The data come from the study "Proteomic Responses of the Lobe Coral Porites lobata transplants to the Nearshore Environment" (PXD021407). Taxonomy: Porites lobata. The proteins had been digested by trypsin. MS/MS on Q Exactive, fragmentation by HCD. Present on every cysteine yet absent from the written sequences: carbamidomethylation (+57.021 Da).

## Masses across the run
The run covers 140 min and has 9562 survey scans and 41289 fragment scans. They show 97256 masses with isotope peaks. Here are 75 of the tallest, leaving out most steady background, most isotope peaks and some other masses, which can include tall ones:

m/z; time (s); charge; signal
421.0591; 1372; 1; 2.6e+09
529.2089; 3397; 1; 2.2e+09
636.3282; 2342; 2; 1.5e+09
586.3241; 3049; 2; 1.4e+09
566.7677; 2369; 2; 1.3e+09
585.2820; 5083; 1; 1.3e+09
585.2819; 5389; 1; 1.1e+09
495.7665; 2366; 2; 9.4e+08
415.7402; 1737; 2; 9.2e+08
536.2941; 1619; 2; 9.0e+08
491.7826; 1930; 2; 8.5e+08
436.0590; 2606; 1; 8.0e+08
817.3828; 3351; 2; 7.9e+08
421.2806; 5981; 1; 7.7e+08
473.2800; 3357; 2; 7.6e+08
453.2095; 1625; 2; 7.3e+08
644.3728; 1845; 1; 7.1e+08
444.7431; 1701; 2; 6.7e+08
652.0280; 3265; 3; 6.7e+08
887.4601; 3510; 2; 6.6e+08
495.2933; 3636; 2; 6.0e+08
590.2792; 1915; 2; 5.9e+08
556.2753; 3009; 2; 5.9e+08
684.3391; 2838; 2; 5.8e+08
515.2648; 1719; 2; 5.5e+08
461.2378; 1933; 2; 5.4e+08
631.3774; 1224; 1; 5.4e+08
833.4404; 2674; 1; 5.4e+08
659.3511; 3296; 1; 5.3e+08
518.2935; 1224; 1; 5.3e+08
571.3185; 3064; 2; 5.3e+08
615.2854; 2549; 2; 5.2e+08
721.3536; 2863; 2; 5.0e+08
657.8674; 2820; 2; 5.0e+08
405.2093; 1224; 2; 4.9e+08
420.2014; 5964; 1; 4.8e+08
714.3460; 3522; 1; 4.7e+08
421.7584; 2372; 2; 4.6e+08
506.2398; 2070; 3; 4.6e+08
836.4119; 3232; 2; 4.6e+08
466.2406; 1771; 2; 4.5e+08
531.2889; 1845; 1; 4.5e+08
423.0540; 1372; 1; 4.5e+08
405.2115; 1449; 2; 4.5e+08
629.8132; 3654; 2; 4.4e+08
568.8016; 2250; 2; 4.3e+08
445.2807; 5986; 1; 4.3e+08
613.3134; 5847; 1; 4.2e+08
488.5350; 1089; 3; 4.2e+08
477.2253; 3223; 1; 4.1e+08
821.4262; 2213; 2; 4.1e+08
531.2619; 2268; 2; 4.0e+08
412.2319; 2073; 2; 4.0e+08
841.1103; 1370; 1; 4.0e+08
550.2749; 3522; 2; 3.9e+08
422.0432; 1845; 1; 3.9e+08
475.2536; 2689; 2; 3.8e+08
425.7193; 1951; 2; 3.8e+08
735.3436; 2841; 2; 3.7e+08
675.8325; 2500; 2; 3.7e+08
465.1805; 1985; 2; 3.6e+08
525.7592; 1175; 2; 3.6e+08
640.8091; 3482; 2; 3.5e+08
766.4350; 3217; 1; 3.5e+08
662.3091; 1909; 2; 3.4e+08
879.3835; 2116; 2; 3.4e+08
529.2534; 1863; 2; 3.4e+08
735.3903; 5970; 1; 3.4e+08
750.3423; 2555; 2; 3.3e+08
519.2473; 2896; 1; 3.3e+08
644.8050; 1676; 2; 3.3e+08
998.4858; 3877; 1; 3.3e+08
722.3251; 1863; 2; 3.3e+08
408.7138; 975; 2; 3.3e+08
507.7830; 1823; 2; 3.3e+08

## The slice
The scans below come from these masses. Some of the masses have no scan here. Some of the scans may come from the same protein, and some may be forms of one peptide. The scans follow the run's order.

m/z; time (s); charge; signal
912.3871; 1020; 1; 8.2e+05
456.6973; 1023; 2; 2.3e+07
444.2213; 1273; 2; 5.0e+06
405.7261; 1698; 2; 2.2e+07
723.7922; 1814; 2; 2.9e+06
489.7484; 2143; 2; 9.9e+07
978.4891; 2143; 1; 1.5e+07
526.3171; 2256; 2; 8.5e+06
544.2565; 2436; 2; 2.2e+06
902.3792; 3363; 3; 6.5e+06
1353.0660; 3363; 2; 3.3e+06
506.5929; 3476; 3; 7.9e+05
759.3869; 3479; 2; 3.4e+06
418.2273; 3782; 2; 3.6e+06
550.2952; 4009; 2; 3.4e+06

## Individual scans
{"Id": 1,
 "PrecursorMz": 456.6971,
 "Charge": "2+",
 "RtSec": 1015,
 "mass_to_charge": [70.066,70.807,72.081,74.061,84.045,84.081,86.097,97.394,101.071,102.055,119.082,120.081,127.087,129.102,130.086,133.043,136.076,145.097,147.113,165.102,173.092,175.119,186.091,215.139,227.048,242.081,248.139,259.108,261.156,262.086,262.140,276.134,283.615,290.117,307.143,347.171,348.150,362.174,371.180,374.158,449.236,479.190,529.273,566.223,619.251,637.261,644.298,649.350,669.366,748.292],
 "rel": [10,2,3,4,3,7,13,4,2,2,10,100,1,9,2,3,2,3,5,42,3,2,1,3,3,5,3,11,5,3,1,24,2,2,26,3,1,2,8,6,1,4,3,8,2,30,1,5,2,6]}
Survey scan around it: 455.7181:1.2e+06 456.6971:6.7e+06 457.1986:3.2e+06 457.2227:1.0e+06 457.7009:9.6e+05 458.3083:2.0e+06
Best hit: FQASGDCK
ID confidence: 99%
From: Catalase (PLOB_00046201, A0ABN8PNA4)
Marked peaks:
84.045,imm Q-NH3
84.081,imm K-NH3
101.071,imm Q
120.081,imm F
129.102,y1-H2O
130.086,y1-NH3
133.043,imm C(cam)
147.113,y1
248.139,a2
259.108,b2-NH3
276.134,b2
283.615,y5 2+
290.117,y2-NH3
307.143,y2
347.171,b3
374.158,y7-H2O 2+
479.190,y4
566.223,y5
619.251,y6-H2O
637.261,y6
748.292,y7-NH3

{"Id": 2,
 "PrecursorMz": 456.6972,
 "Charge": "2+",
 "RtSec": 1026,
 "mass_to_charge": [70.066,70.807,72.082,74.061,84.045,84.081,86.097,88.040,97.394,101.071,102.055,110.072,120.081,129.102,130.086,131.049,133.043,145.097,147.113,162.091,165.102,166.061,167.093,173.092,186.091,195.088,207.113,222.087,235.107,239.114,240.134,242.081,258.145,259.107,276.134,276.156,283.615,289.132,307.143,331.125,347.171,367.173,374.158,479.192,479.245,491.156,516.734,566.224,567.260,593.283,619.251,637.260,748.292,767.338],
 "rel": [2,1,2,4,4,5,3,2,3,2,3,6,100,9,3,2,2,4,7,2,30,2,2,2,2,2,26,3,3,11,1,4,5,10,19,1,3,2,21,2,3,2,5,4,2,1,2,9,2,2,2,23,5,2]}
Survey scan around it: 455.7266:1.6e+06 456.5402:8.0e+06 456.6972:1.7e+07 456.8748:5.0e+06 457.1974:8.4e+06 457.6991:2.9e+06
Same precursor as scan 1 and at about the same time. Shared peaks include that scan's b2, b3, y1, y2, y4, y5, y5 2+ and y6.
Best hit: FQASGDCK
ID confidence: 99%
From: Catalase (PLOB_00046201, A0ABN8PNA4)
Marked peaks:
84.045,imm Q-NH3
84.081,imm K-NH3
88.040,imm D
101.071,imm Q
120.081,imm F
129.102,y1-H2O
130.086,y1-NH3
133.043,imm C(cam)
147.113,y1
259.107,b2-NH3
276.134,b2
283.615,y5 2+
289.132,y2-H2O
307.143,y2
331.125,internal ASGD
347.171,b3
374.158,y7-H2O 2+
479.192,y4
566.224,y5
619.251,y6-H2O
637.260,y6
748.292,y7-NH3

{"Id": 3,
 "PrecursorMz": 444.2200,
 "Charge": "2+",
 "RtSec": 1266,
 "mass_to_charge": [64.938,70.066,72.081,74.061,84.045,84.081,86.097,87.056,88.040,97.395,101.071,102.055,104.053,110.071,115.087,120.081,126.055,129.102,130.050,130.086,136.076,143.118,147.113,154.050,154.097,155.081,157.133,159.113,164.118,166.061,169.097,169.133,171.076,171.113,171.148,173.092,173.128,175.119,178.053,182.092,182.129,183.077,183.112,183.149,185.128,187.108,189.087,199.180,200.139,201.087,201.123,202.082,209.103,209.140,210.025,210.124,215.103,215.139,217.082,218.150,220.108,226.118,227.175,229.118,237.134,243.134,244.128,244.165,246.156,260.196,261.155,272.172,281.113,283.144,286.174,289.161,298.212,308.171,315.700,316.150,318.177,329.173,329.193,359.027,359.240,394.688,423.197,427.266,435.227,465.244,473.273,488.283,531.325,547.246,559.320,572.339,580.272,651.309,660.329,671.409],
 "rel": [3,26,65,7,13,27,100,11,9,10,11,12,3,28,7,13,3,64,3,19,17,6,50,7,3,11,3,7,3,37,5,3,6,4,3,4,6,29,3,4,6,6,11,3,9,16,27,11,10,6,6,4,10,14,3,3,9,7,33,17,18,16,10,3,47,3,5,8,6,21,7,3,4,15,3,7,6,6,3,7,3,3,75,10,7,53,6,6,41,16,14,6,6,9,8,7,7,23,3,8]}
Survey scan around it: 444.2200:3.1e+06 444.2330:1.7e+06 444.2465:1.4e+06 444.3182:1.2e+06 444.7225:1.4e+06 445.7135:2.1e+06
Best hit: VHADFGNK
ID confidence: 90%
From: Catalase (PLOB_00046201, A0ABN8PNA4)
Marked peaks:
72.081,imm V
84.081,imm K-NH3
87.056,imm N
88.040,imm D
110.071,imm H
120.081,imm F
129.102,y1-H2O
130.086,y1-NH3
147.113,y1
209.140,a2
237.134,b2
244.128,y2-NH3
261.155,y2
308.171,b3
318.177,y3
394.688,y7 2+
423.197,b4
465.244,y4
580.272,y5
651.309,y6

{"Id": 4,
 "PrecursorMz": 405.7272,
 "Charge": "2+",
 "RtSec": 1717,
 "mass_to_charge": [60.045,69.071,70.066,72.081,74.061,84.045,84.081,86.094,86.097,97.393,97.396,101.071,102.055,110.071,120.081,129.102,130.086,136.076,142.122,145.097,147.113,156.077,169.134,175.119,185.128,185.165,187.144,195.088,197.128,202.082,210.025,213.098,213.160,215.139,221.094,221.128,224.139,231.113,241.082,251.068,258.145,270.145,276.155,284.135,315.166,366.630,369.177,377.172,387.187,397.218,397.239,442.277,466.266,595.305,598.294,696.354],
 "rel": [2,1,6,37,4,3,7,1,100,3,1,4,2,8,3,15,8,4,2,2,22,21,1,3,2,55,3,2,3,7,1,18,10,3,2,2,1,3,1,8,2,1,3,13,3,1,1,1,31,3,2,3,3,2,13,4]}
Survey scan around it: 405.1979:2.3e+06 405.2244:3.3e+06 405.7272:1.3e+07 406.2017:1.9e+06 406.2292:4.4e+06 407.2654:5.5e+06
Best hit: LVSNIAGH
ID confidence: 95%
From: Catalase (PLOB_00046201, A0ABN8PNA4)
Marked peaks:
60.045,imm S
72.081,imm V
86.097,imm L/I
110.071,imm H
156.077,y1
185.128,internal IA
185.165,a2
195.088,y2-H2O
202.082,internal SN
213.098,y2
213.160,b2
284.135,y3
315.166,internal SNI
397.218,y4
598.294,y6

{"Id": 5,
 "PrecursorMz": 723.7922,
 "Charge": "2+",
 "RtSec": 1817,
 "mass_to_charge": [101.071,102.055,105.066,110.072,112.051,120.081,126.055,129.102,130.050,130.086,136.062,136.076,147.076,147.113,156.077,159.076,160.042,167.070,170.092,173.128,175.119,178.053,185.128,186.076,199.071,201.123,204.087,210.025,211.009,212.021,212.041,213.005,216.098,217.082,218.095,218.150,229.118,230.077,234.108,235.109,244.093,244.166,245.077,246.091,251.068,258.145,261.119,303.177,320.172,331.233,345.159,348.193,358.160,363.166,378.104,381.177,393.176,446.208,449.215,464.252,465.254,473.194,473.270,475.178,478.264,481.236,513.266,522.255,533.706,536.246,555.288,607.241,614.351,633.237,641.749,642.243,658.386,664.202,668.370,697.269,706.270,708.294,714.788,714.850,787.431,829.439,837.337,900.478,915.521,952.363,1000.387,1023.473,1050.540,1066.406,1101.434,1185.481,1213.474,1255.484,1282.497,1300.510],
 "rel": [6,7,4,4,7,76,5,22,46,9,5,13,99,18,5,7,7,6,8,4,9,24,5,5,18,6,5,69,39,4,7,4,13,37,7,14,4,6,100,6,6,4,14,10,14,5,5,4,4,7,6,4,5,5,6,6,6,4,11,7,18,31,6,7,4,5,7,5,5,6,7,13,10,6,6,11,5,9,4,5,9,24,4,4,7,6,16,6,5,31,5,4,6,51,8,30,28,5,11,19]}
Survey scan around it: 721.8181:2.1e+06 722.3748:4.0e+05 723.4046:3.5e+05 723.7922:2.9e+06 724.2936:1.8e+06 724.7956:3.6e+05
Best hit: RYESGDEDNFSQ
ID confidence: 99%
From: Catalase (PLOB_00046201, A0ABN8PNA4)
Marked peaks:
101.071,imm Q
102.055,imm E
120.081,imm F
130.050,y1-NH3
136.076,imm Y
147.076,y1
216.098,y2-H2O
217.082,y2-NH3
230.077,internal DN
234.108,y2
235.109,internal FS
245.077,internal DE
320.172,b2
363.166,y3-H2O
381.177,y3
449.215,b3
533.706,b9 2+
536.246,b4
607.241,b10 2+
641.749,b11-H2O 2+
642.243,b11-NH3 2+
708.294,b6
714.788,p-H2O 2+
837.337,b7
952.363,b8
1066.406,b9
1185.481,a10
1213.474,b10
1282.497,b11-H2O
1300.510,b11

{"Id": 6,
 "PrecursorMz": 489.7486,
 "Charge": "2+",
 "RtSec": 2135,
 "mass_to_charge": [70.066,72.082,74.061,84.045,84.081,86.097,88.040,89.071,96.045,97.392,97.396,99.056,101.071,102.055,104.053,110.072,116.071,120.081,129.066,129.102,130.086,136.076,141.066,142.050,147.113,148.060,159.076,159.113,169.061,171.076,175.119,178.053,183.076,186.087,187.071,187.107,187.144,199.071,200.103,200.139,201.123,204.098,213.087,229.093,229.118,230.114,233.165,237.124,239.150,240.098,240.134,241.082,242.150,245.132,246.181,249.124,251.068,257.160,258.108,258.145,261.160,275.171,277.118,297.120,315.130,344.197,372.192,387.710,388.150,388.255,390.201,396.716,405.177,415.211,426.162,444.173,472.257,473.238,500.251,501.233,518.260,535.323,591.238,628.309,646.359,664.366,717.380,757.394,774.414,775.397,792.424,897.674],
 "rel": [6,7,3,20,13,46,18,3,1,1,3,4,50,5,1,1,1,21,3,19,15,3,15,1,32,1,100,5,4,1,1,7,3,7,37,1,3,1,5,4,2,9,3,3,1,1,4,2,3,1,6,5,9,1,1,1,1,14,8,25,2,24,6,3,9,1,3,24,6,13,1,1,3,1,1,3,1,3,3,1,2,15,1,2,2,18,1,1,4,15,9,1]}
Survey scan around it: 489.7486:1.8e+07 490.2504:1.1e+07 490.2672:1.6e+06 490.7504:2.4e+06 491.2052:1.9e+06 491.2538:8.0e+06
Best hit: DAQEFIQK
ID confidence: 99%
From: Catalase (PLOB_00046201, A0ABN8PNA4)
Marked peaks:
84.045,imm E-H2O
84.081,imm K-NH3
86.097,imm L/I
88.040,a1
101.071,imm Q
102.055,imm E
120.081,imm F
129.102,y1-H2O
130.086,y1-NH3
147.113,y1
159.076,a2
169.061,b2-H2O
187.071,b2
200.103,internal AQ
230.114,internal QE-CO
233.165,internal FI-CO
240.098,internal QE-H2O
242.150,internal IQ
249.124,internal EF-CO
257.160,y2-H2O
258.108,internal QE
258.145,y2-NH3
261.160,internal FI
275.171,y2
277.118,internal EF
297.120,b3-H2O
315.130,b3
372.192,internal EFI-H2O
387.710,y6-H2O 2+
388.255,y3
390.201,internal EFI
396.716,y6 2+
405.177,internal QEF
426.162,b4-H2O
444.173,b4
518.260,internal QEFI
535.323,y4
591.238,b5
646.359,y5-H2O
664.366,y5
774.414,y6-H2O
775.397,y6-NH3
792.424,y6

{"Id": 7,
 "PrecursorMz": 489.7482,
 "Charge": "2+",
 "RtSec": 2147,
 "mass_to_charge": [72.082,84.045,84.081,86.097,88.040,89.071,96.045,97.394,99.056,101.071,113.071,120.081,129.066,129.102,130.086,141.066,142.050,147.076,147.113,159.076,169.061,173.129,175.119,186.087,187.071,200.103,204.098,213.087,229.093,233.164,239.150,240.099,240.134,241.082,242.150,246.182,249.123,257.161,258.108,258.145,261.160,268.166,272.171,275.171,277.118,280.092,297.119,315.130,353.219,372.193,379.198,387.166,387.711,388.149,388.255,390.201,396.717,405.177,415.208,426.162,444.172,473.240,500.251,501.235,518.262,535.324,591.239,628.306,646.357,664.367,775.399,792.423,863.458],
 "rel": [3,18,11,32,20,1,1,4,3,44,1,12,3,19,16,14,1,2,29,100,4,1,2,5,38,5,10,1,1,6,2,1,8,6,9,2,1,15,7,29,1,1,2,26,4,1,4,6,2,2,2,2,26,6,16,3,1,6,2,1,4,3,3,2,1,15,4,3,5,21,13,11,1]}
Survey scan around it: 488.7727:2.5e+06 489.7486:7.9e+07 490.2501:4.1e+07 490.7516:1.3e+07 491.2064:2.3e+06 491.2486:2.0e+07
Same precursor as scan 6 and at about the same time. Shared peaks include that scan's b5, y1, y2, y3, y4, y5, y6 and y6 2+.
Best hit: DAQEFIQK
ID confidence: 99%
From: Catalase (PLOB_00046201, A0ABN8PNA4)
Marked peaks:
84.045,imm E-H2O
84.081,imm K-NH3
86.097,imm L/I
88.040,a1
101.071,imm Q
120.081,imm F
129.102,y1-H2O
130.086,y1-NH3
147.113,y1
159.076,a2
169.061,b2-H2O
187.071,b2
200.103,internal AQ
233.164,internal FI-CO
240.099,internal QE-H2O
242.150,internal IQ
249.123,internal EF-CO
257.161,y2-H2O
258.108,internal QE
258.145,y2-NH3
261.160,internal FI
268.166,y4 2+
275.171,y2
277.118,internal EF
297.119,b3-H2O
315.130,b3
372.193,internal EFI-H2O
387.166,internal QEF-H2O
387.711,y6-H2O 2+
388.255,y3
390.201,internal EFI
396.717,y6 2+
405.177,internal QEF
426.162,b4-H2O
444.172,b4
518.262,internal QEFI
535.324,y4
591.239,b5
646.357,y5-H2O
664.367,y5
775.399,y6-NH3
792.423,y6
863.458,y7

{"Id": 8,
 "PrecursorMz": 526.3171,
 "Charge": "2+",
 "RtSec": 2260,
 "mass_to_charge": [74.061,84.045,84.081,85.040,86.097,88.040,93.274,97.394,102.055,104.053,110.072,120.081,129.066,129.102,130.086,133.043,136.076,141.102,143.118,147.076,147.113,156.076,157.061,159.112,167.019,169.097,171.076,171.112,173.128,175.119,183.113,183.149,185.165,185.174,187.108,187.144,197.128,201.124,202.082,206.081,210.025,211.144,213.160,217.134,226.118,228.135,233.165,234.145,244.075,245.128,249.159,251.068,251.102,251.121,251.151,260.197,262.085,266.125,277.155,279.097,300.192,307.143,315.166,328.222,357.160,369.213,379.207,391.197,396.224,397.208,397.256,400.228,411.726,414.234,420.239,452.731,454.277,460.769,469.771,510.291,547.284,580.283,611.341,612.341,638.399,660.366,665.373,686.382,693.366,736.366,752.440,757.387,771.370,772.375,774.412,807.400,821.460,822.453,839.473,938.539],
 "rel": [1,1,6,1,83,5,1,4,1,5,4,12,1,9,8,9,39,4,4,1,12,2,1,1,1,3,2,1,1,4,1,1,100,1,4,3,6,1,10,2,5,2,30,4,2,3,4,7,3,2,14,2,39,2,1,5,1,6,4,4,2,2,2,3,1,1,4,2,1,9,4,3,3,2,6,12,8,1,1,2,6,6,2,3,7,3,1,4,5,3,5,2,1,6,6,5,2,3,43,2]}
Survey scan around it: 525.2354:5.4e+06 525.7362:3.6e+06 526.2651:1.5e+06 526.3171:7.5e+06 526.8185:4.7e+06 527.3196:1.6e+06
Compared with scan 4, the neutral mass is about 241.18 Da heavier. Recurring here: that scan's b2. Moved by the same mass: scan 4's y1 to 397.256 (y3 here), y2 to 454.277 (y4 here), y4 to 638.399 (y6 here), y6 to 839.473 (y8 here).
Best hit: LVSNIAGHLK
ID confidence: 99%
From: Catalase (PLOB_00046201, A0ABN8PNA4)
Marked peaks:
84.081,imm K-NH3
86.097,imm L/I
110.072,imm H
129.066,internal AG
129.102,y1-H2O
130.086,y1-NH3
147.113,y1
159.112,internal VS-CO
169.097,internal VS-H2O
185.165,a2
187.108,internal VS
202.082,internal SN
213.160,b2
228.135,internal NI
251.151,internal HL
260.197,y2
266.125,internal AGH
300.192,b3
315.166,internal SNI
379.207,internal IAGH
396.224,b4-H2O
397.208,b4-NH3
397.256,y3
411.726,y8-NH3 2+
414.234,b4
420.239,y8 2+
454.277,y4
460.769,y9-H2O 2+
469.771,y9 2+
510.291,b5-NH3
638.399,y6
752.440,y7
821.460,y8-H2O
822.453,y8-NH3
839.473,y8
938.539,y9

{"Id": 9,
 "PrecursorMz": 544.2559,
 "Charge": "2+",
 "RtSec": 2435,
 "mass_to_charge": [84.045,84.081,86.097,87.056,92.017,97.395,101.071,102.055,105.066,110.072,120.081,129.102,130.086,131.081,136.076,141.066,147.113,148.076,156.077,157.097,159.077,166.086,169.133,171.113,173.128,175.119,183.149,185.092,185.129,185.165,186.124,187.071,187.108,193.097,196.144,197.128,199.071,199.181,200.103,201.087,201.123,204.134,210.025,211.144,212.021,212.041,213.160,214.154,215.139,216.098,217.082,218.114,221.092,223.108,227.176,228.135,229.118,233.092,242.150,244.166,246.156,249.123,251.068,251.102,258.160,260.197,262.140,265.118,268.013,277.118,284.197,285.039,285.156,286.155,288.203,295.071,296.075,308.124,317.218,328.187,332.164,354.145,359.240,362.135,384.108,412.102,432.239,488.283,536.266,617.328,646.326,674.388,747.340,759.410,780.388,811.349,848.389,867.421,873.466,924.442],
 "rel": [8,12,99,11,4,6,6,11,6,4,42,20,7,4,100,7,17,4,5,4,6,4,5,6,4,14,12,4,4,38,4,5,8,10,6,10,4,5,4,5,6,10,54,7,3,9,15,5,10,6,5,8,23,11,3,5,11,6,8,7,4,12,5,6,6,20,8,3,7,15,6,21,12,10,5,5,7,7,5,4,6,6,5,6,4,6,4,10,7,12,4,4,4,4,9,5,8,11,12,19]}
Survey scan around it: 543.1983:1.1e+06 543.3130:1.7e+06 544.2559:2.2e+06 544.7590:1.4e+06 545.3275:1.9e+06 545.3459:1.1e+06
Best hit: YGSYEELAR
ID confidence: 99%
From: Trans-1,2-dihydrobenzene-1,2-diol dehydrogenase (PLOB_00003813, A0ABN8QC00)
Marked peaks:
84.045,imm E-H2O
86.097,imm L/I
102.055,imm E
136.076,imm Y
175.119,y1
193.097,a2
221.092,b2
246.156,y2
308.124,b3
359.240,y3
488.283,y4
617.328,y5
780.388,y6
867.421,y7
924.442,y8

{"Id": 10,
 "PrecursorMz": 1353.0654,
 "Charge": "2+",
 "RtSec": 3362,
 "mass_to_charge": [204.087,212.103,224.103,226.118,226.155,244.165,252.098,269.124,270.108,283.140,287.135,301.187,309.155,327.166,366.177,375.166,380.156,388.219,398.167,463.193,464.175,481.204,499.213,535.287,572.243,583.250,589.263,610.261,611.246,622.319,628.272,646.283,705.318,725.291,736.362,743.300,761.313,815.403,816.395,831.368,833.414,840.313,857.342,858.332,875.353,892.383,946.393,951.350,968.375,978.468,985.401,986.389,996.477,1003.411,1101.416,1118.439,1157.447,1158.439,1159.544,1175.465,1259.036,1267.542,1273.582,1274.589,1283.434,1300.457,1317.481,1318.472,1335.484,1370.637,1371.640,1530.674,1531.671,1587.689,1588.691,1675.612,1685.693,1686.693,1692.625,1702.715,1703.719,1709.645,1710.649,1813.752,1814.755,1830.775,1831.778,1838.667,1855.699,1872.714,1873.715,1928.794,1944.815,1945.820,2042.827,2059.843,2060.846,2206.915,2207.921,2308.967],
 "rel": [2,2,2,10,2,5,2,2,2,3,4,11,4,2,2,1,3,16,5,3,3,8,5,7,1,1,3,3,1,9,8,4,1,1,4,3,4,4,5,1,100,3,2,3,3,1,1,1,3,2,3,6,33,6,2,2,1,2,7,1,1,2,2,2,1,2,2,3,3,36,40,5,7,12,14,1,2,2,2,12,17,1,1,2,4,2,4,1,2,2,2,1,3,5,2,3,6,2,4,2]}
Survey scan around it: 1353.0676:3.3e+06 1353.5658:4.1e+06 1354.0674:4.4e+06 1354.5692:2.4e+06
Best hit: DGPQTFDNQN[Deamidated]GCPNYYPNSFSGPK
ID confidence: 99%
From: Catalase (PLOB_00046201, A0ABN8PNA4)
Marked peaks:
212.103,internal PN
226.118,internal PQ
226.155,y2-H2O
244.165,y2
252.098,b3-H2O
270.108,b3
283.140,internal GPQ
301.187,y3
309.155,internal PQT-H2O
327.166,internal PQT
375.166,internal PNY
380.156,b4-H2O
388.219,y4
398.167,b4
481.204,b5-H2O
499.213,b5
535.287,y5
589.263,internal PQTFD
622.319,y6
628.272,b6-H2O
646.283,b6
736.362,y7
743.300,b7-H2O
761.313,b7
815.403,y8-H2O
816.395,y8-NH3
833.414,y8
857.342,b8-H2O
858.332,b8-NH3
875.353,b8
978.468,y9-H2O
985.401,b9-H2O
986.389,b9-NH3
996.477,y9
1003.411,b9
1101.416,b10-NH3
1118.439,b10
1157.447,b11-H2O
1158.439,b11-NH3
1159.544,y10
1175.465,b11
1273.582,y11
1274.589,y11 M+1
1317.481,b12-H2O
1318.472,b12-NH3
1335.484,b12
1370.637,y12
1371.640,y12 M+1
1530.674,y13
1531.671,y13 M+1
1587.689,y14
1588.691,y14 M+1
1685.693,y15-NH3
1686.693,y15-NH3 M+1
1692.625,b15-NH3
1702.715,y15
1703.719,y15 M+1
1709.645,b15
1710.649,b15 M+1
1813.752,y16-NH3
1814.755,y16-NH3 M+1
1830.775,y16
1831.778,y16 M+1
1855.699,b16-NH3
1872.714,b16
1873.715,b16 M+1
1944.815,y17
1945.820,y17 M+1
2042.827,y18-NH3
2059.843,y18
2060.846,y18 M+1
2206.915,y19
2207.921,y19 M+1

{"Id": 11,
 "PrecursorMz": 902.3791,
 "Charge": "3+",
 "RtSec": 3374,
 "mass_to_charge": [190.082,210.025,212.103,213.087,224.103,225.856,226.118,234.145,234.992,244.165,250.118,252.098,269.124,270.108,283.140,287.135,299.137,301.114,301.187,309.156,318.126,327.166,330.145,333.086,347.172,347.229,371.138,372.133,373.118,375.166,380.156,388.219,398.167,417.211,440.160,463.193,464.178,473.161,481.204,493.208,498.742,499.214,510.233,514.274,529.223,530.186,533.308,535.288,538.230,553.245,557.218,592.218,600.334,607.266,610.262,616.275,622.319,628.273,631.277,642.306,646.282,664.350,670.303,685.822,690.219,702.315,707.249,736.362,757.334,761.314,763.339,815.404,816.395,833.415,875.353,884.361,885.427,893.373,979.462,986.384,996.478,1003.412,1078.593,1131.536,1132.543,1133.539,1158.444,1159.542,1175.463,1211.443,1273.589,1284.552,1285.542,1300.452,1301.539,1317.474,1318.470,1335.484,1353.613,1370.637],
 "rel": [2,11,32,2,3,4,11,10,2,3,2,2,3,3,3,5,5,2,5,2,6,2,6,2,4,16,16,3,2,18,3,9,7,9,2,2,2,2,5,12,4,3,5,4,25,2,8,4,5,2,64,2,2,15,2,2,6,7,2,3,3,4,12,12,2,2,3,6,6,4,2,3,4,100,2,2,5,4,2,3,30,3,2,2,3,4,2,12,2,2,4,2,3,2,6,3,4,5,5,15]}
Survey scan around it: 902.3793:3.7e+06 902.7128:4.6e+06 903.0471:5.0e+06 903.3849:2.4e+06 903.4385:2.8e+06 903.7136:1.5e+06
The same neutral mass as scan 10, in a different charge state and at about the same time. The peaks in common include that scan's y5, y6, y7, y8, y9, y10, y11 and y12.
Best hit: DGPQTFDNQN[Deamidated]GCPNYYPNSFSGPK
ID confidence: 90%
From: Catalase (PLOB_00046201, A0ABN8PNA4)
Marked peaks:
212.103,internal PN
226.118,internal PQ
244.165,y2
252.098,b3-H2O
270.108,b3
283.140,internal GPQ
299.137,internal PNS
301.114,internal QN[Deamidated]G
301.187,y3
309.156,internal PQT-H2O
327.166,internal PQT
333.086,internal N[Deamidated]GC
372.133,internal CPN
375.166,internal PNY
380.156,b4-H2O
388.219,y4
398.167,b4
417.211,y8 2+
473.161,internal DNQN[Deamidated]
481.204,b5-H2O
498.742,y9 2+
499.214,b5
535.288,y5
538.230,internal PNYY
622.319,y6
628.273,b6-H2O
646.282,b6
685.822,y12 2+
736.362,y7
761.314,b7
815.404,y8-H2O
816.395,y8-NH3
833.415,y8
875.353,b8
986.384,b9-NH3
996.478,y9
1003.412,b9
1159.542,y10
1175.463,b11
1273.589,y11
1317.474,b12-H2O
1318.470,b12-NH3
1335.484,b12
1353.613,y12-NH3
1370.637,y12

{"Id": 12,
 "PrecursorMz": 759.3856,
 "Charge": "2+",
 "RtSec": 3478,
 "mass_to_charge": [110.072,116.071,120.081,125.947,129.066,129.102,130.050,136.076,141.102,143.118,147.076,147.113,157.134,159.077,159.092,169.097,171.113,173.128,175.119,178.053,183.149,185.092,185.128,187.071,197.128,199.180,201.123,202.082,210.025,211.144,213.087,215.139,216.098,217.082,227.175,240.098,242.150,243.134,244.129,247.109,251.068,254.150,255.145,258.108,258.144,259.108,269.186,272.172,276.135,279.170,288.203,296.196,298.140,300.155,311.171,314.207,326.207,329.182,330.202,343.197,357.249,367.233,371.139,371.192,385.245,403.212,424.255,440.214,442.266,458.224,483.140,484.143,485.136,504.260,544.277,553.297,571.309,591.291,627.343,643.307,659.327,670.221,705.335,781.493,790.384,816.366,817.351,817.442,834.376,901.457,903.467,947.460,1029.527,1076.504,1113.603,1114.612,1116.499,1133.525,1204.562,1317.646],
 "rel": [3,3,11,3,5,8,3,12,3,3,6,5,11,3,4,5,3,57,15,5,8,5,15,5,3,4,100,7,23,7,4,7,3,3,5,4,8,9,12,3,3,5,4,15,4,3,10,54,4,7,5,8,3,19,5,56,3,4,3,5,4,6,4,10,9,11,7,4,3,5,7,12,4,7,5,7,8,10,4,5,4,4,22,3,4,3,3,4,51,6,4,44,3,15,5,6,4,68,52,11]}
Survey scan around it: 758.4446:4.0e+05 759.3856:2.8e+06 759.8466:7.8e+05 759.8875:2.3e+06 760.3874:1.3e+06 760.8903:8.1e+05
Best hit: SLLAGEIENSTMPR
ID confidence: 99%
From: Trans-1,2-dihydrobenzene-1,2-diol dehydrogenase (PLOB_00003813, A0ABN8QC00)
Marked peaks:
129.066,internal AG
157.134,internal LA-CO
159.077,internal GE-CO
173.128,a2
175.119,y1
185.128,internal LA
187.071,internal GE
199.180,internal LL-CO
201.123,b2
202.082,internal NS
215.139,internal EI-CO
227.175,internal LL
240.098,internal AGE-H2O
242.150,internal LAG
243.134,internal EI
255.145,y2-NH3
258.108,internal AGE
272.172,y2
296.196,b3-H2O
300.155,internal GEI
314.207,b3
357.249,a4
367.233,b4-H2O
371.192,internal LAGE
385.245,b4
403.212,y3
424.255,b5-H2O
442.266,b5
504.260,y4
553.297,b6-H2O
571.309,b6
591.291,y5
659.327,y12 2+
705.335,y6
816.366,y7-H2O
817.351,y7-NH3
834.376,y7
947.460,y8
1076.504,y9
1116.499,y10-NH3
1133.525,y10
1204.562,y11
1317.646,y12

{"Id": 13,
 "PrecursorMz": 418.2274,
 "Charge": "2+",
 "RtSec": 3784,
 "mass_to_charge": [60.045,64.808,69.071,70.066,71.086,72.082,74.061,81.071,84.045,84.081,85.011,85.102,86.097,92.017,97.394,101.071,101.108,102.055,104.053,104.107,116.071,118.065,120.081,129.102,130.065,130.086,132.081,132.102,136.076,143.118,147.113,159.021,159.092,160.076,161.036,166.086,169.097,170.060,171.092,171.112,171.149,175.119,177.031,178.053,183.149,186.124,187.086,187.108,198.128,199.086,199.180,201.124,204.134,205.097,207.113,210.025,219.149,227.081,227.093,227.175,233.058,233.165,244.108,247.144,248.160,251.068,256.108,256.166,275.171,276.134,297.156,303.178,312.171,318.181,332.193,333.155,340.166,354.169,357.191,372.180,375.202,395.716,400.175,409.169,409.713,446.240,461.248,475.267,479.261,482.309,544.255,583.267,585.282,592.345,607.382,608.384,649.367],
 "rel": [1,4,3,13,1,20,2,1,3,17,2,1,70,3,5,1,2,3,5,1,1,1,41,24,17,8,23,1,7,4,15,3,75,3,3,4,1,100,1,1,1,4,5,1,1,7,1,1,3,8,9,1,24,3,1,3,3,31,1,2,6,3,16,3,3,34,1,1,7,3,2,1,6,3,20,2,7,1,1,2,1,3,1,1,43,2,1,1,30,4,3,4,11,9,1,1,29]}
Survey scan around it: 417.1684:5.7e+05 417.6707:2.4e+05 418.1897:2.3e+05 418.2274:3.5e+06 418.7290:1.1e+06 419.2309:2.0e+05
Best hit: WGIFGAGK
ID confidence: 99%
From: Trans-1,2-dihydrobenzene-1,2-diol dehydrogenase (PLOB_00003813, A0ABN8QC00)
Marked peaks:
84.081,imm K-NH3
86.097,imm L/I
101.108,imm K
120.081,imm F
129.102,y1-H2O
130.086,y1-NH3
143.118,internal GI-CO
147.113,y1
159.092,imm W
171.112,internal GI
186.124,y2-H2O
187.108,y2-NH3
204.134,y2
205.097,internal FG
244.108,b2
275.171,y3
276.134,internal FGA
318.181,internal GIF
332.193,y4
333.155,internal FGAG
357.191,b3
375.202,internal GIFG
409.713,p-NH3 2+
479.261,y5
592.345,y6
649.367,y7

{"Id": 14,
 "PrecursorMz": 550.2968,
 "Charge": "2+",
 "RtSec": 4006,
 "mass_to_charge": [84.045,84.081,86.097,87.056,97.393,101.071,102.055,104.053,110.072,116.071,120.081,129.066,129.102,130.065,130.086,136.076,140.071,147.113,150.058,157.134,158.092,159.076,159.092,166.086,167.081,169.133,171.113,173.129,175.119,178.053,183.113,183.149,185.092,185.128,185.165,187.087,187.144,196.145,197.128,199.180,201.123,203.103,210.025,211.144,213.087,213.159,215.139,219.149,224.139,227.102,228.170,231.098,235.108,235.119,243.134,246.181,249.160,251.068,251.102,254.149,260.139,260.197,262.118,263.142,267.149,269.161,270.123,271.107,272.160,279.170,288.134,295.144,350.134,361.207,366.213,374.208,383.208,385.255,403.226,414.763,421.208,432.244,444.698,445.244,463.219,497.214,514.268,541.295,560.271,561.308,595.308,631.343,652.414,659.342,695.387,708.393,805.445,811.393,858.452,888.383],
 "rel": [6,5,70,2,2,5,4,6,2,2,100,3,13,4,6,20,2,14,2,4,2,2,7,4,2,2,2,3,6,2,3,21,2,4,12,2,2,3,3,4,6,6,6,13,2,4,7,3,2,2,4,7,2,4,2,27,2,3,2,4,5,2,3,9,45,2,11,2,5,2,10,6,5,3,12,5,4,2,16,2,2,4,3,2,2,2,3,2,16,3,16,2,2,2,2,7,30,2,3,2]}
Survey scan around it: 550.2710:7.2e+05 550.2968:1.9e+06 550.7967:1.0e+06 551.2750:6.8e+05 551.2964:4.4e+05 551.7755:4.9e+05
Best hit: FFPLYADVK
ID confidence: 99%
From: Trans-1,2-dihydrobenzene-1,2-diol dehydrogenase (PLOB_00003813, A0ABN8QC00)
Marked peaks:
84.081,imm K-NH3
86.097,imm L/I
120.081,imm F
129.102,y1-H2O
130.086,y1-NH3
136.076,imm Y
147.113,y1
183.149,internal PL-CO
211.144,internal PL
228.170,y2-H2O
235.108,internal YA
246.181,y2
267.149,a2
295.144,b2
350.134,internal YAD
361.207,y3
374.208,internal PLY
403.226,y7 2+
432.244,y4
445.244,internal PLYA
463.219,internal LYAD
560.271,internal PLYAD
595.308,y5
659.342,internal PLYADV
708.393,y6
805.445,y7

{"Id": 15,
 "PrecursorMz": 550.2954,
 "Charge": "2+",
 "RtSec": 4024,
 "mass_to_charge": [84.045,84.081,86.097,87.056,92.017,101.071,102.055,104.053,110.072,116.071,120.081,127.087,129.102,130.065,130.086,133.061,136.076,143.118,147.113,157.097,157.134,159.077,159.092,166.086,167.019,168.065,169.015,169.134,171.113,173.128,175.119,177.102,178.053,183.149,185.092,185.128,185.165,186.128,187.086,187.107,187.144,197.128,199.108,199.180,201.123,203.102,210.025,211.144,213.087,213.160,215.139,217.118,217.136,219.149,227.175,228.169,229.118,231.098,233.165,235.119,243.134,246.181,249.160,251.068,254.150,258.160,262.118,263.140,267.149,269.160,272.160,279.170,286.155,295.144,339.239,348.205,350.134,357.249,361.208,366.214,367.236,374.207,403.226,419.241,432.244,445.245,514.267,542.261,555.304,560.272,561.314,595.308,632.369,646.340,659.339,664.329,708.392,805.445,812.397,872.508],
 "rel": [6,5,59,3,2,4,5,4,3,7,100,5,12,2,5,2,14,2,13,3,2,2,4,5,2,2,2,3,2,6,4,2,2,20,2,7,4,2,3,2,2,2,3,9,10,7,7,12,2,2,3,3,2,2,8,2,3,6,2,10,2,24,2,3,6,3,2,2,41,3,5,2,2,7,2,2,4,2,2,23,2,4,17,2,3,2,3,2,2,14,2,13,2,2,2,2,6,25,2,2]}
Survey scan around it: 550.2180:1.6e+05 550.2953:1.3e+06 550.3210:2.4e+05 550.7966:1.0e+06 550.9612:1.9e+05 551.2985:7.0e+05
The same precursor as scan 14 and at about the same time. Recurring here: that scan's y1, y2, y3, y4, y5, y6, y7 and y7 2+.
Best hit: FFPLYADVK
ID confidence: 99%
From: Trans-1,2-dihydrobenzene-1,2-diol dehydrogenase (PLOB_00003813, A0ABN8QC00)
Marked peaks:
84.081,imm K-NH3
86.097,imm L/I
120.081,imm F
129.102,y1-H2O
130.086,y1-NH3
136.076,imm Y
147.113,y1
183.149,internal PL-CO
211.144,internal PL
228.169,y2-H2O
246.181,y2
267.149,a2
295.144,b2
350.134,internal YAD
361.208,y3
374.207,internal PLY
403.226,y7 2+
432.244,y4
445.245,internal PLYA
560.272,internal PLYAD
595.308,y5
659.339,internal PLYADV
708.392,y6
805.445,y7

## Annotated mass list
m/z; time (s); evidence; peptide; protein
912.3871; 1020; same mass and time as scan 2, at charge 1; FQASGDCK; Catalase (A0ABN8PNA4)
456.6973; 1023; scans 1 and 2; FQASGDCK; Catalase (A0ABN8PNA4)
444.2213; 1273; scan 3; VHADFGNK; Catalase (A0ABN8PNA4)
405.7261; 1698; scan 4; LVSNIAGH; Catalase (A0ABN8PNA4)
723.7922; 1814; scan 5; RYESGDEDNFSQ; Catalase (A0ABN8PNA4)
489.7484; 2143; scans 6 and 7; DAQEFIQK; Catalase (A0ABN8PNA4)
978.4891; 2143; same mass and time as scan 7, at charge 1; DAQEFIQK; Catalase (A0ABN8PNA4)
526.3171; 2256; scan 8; LVSNIAGHLK; Catalase (A0ABN8PNA4)
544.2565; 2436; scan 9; YGSYEELAR; Trans-1,2-dihydrobenzene-1,2-diol dehydrogenase (A0ABN8QC00)
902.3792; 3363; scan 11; DGPQTFDNQN[Deamidated]GCPNYYPNSFSGPK; Catalase (A0ABN8PNA4)
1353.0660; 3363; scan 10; DGPQTFDNQN[Deamidated]GCPNYYPNSFSGPK; Catalase (A0ABN8PNA4)
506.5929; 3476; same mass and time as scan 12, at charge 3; SLLAGEIENSTMPR; Trans-1,2-dihydrobenzene-1,2-diol dehydrogenase (A0ABN8QC00)
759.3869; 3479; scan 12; SLLAGEIENSTMPR; Trans-1,2-dihydrobenzene-1,2-diol dehydrogenase (A0ABN8QC00)
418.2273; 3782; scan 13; WGIFGAGK; Trans-1,2-dihydrobenzene-1,2-diol dehydrogenase (A0ABN8QC00)
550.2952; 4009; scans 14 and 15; FFPLYADVK; Trans-1,2-dihydrobenzene-1,2-diol dehydrogenase (A0ABN8QC00)

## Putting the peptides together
- Scans 1, 2, 3, 4, 5, 6, 7, 8, 10 and 11: 7 peptides of Catalase (PLOB_00046201, A0ABN8PNA4). These scans cover residues 386-409, 420-439, 456-473 and 482-489 of its 506 residues.
- Scans 9, 12, 13, 14 and 15: 4 peptides of Trans-1,2-dihydrobenzene-1,2-diol dehydrogenase (PLOB_00003813, A0ABN8QC00). These scans cover residues 8-15, 58-66, 131-139 and 297-310 of its 335 residues.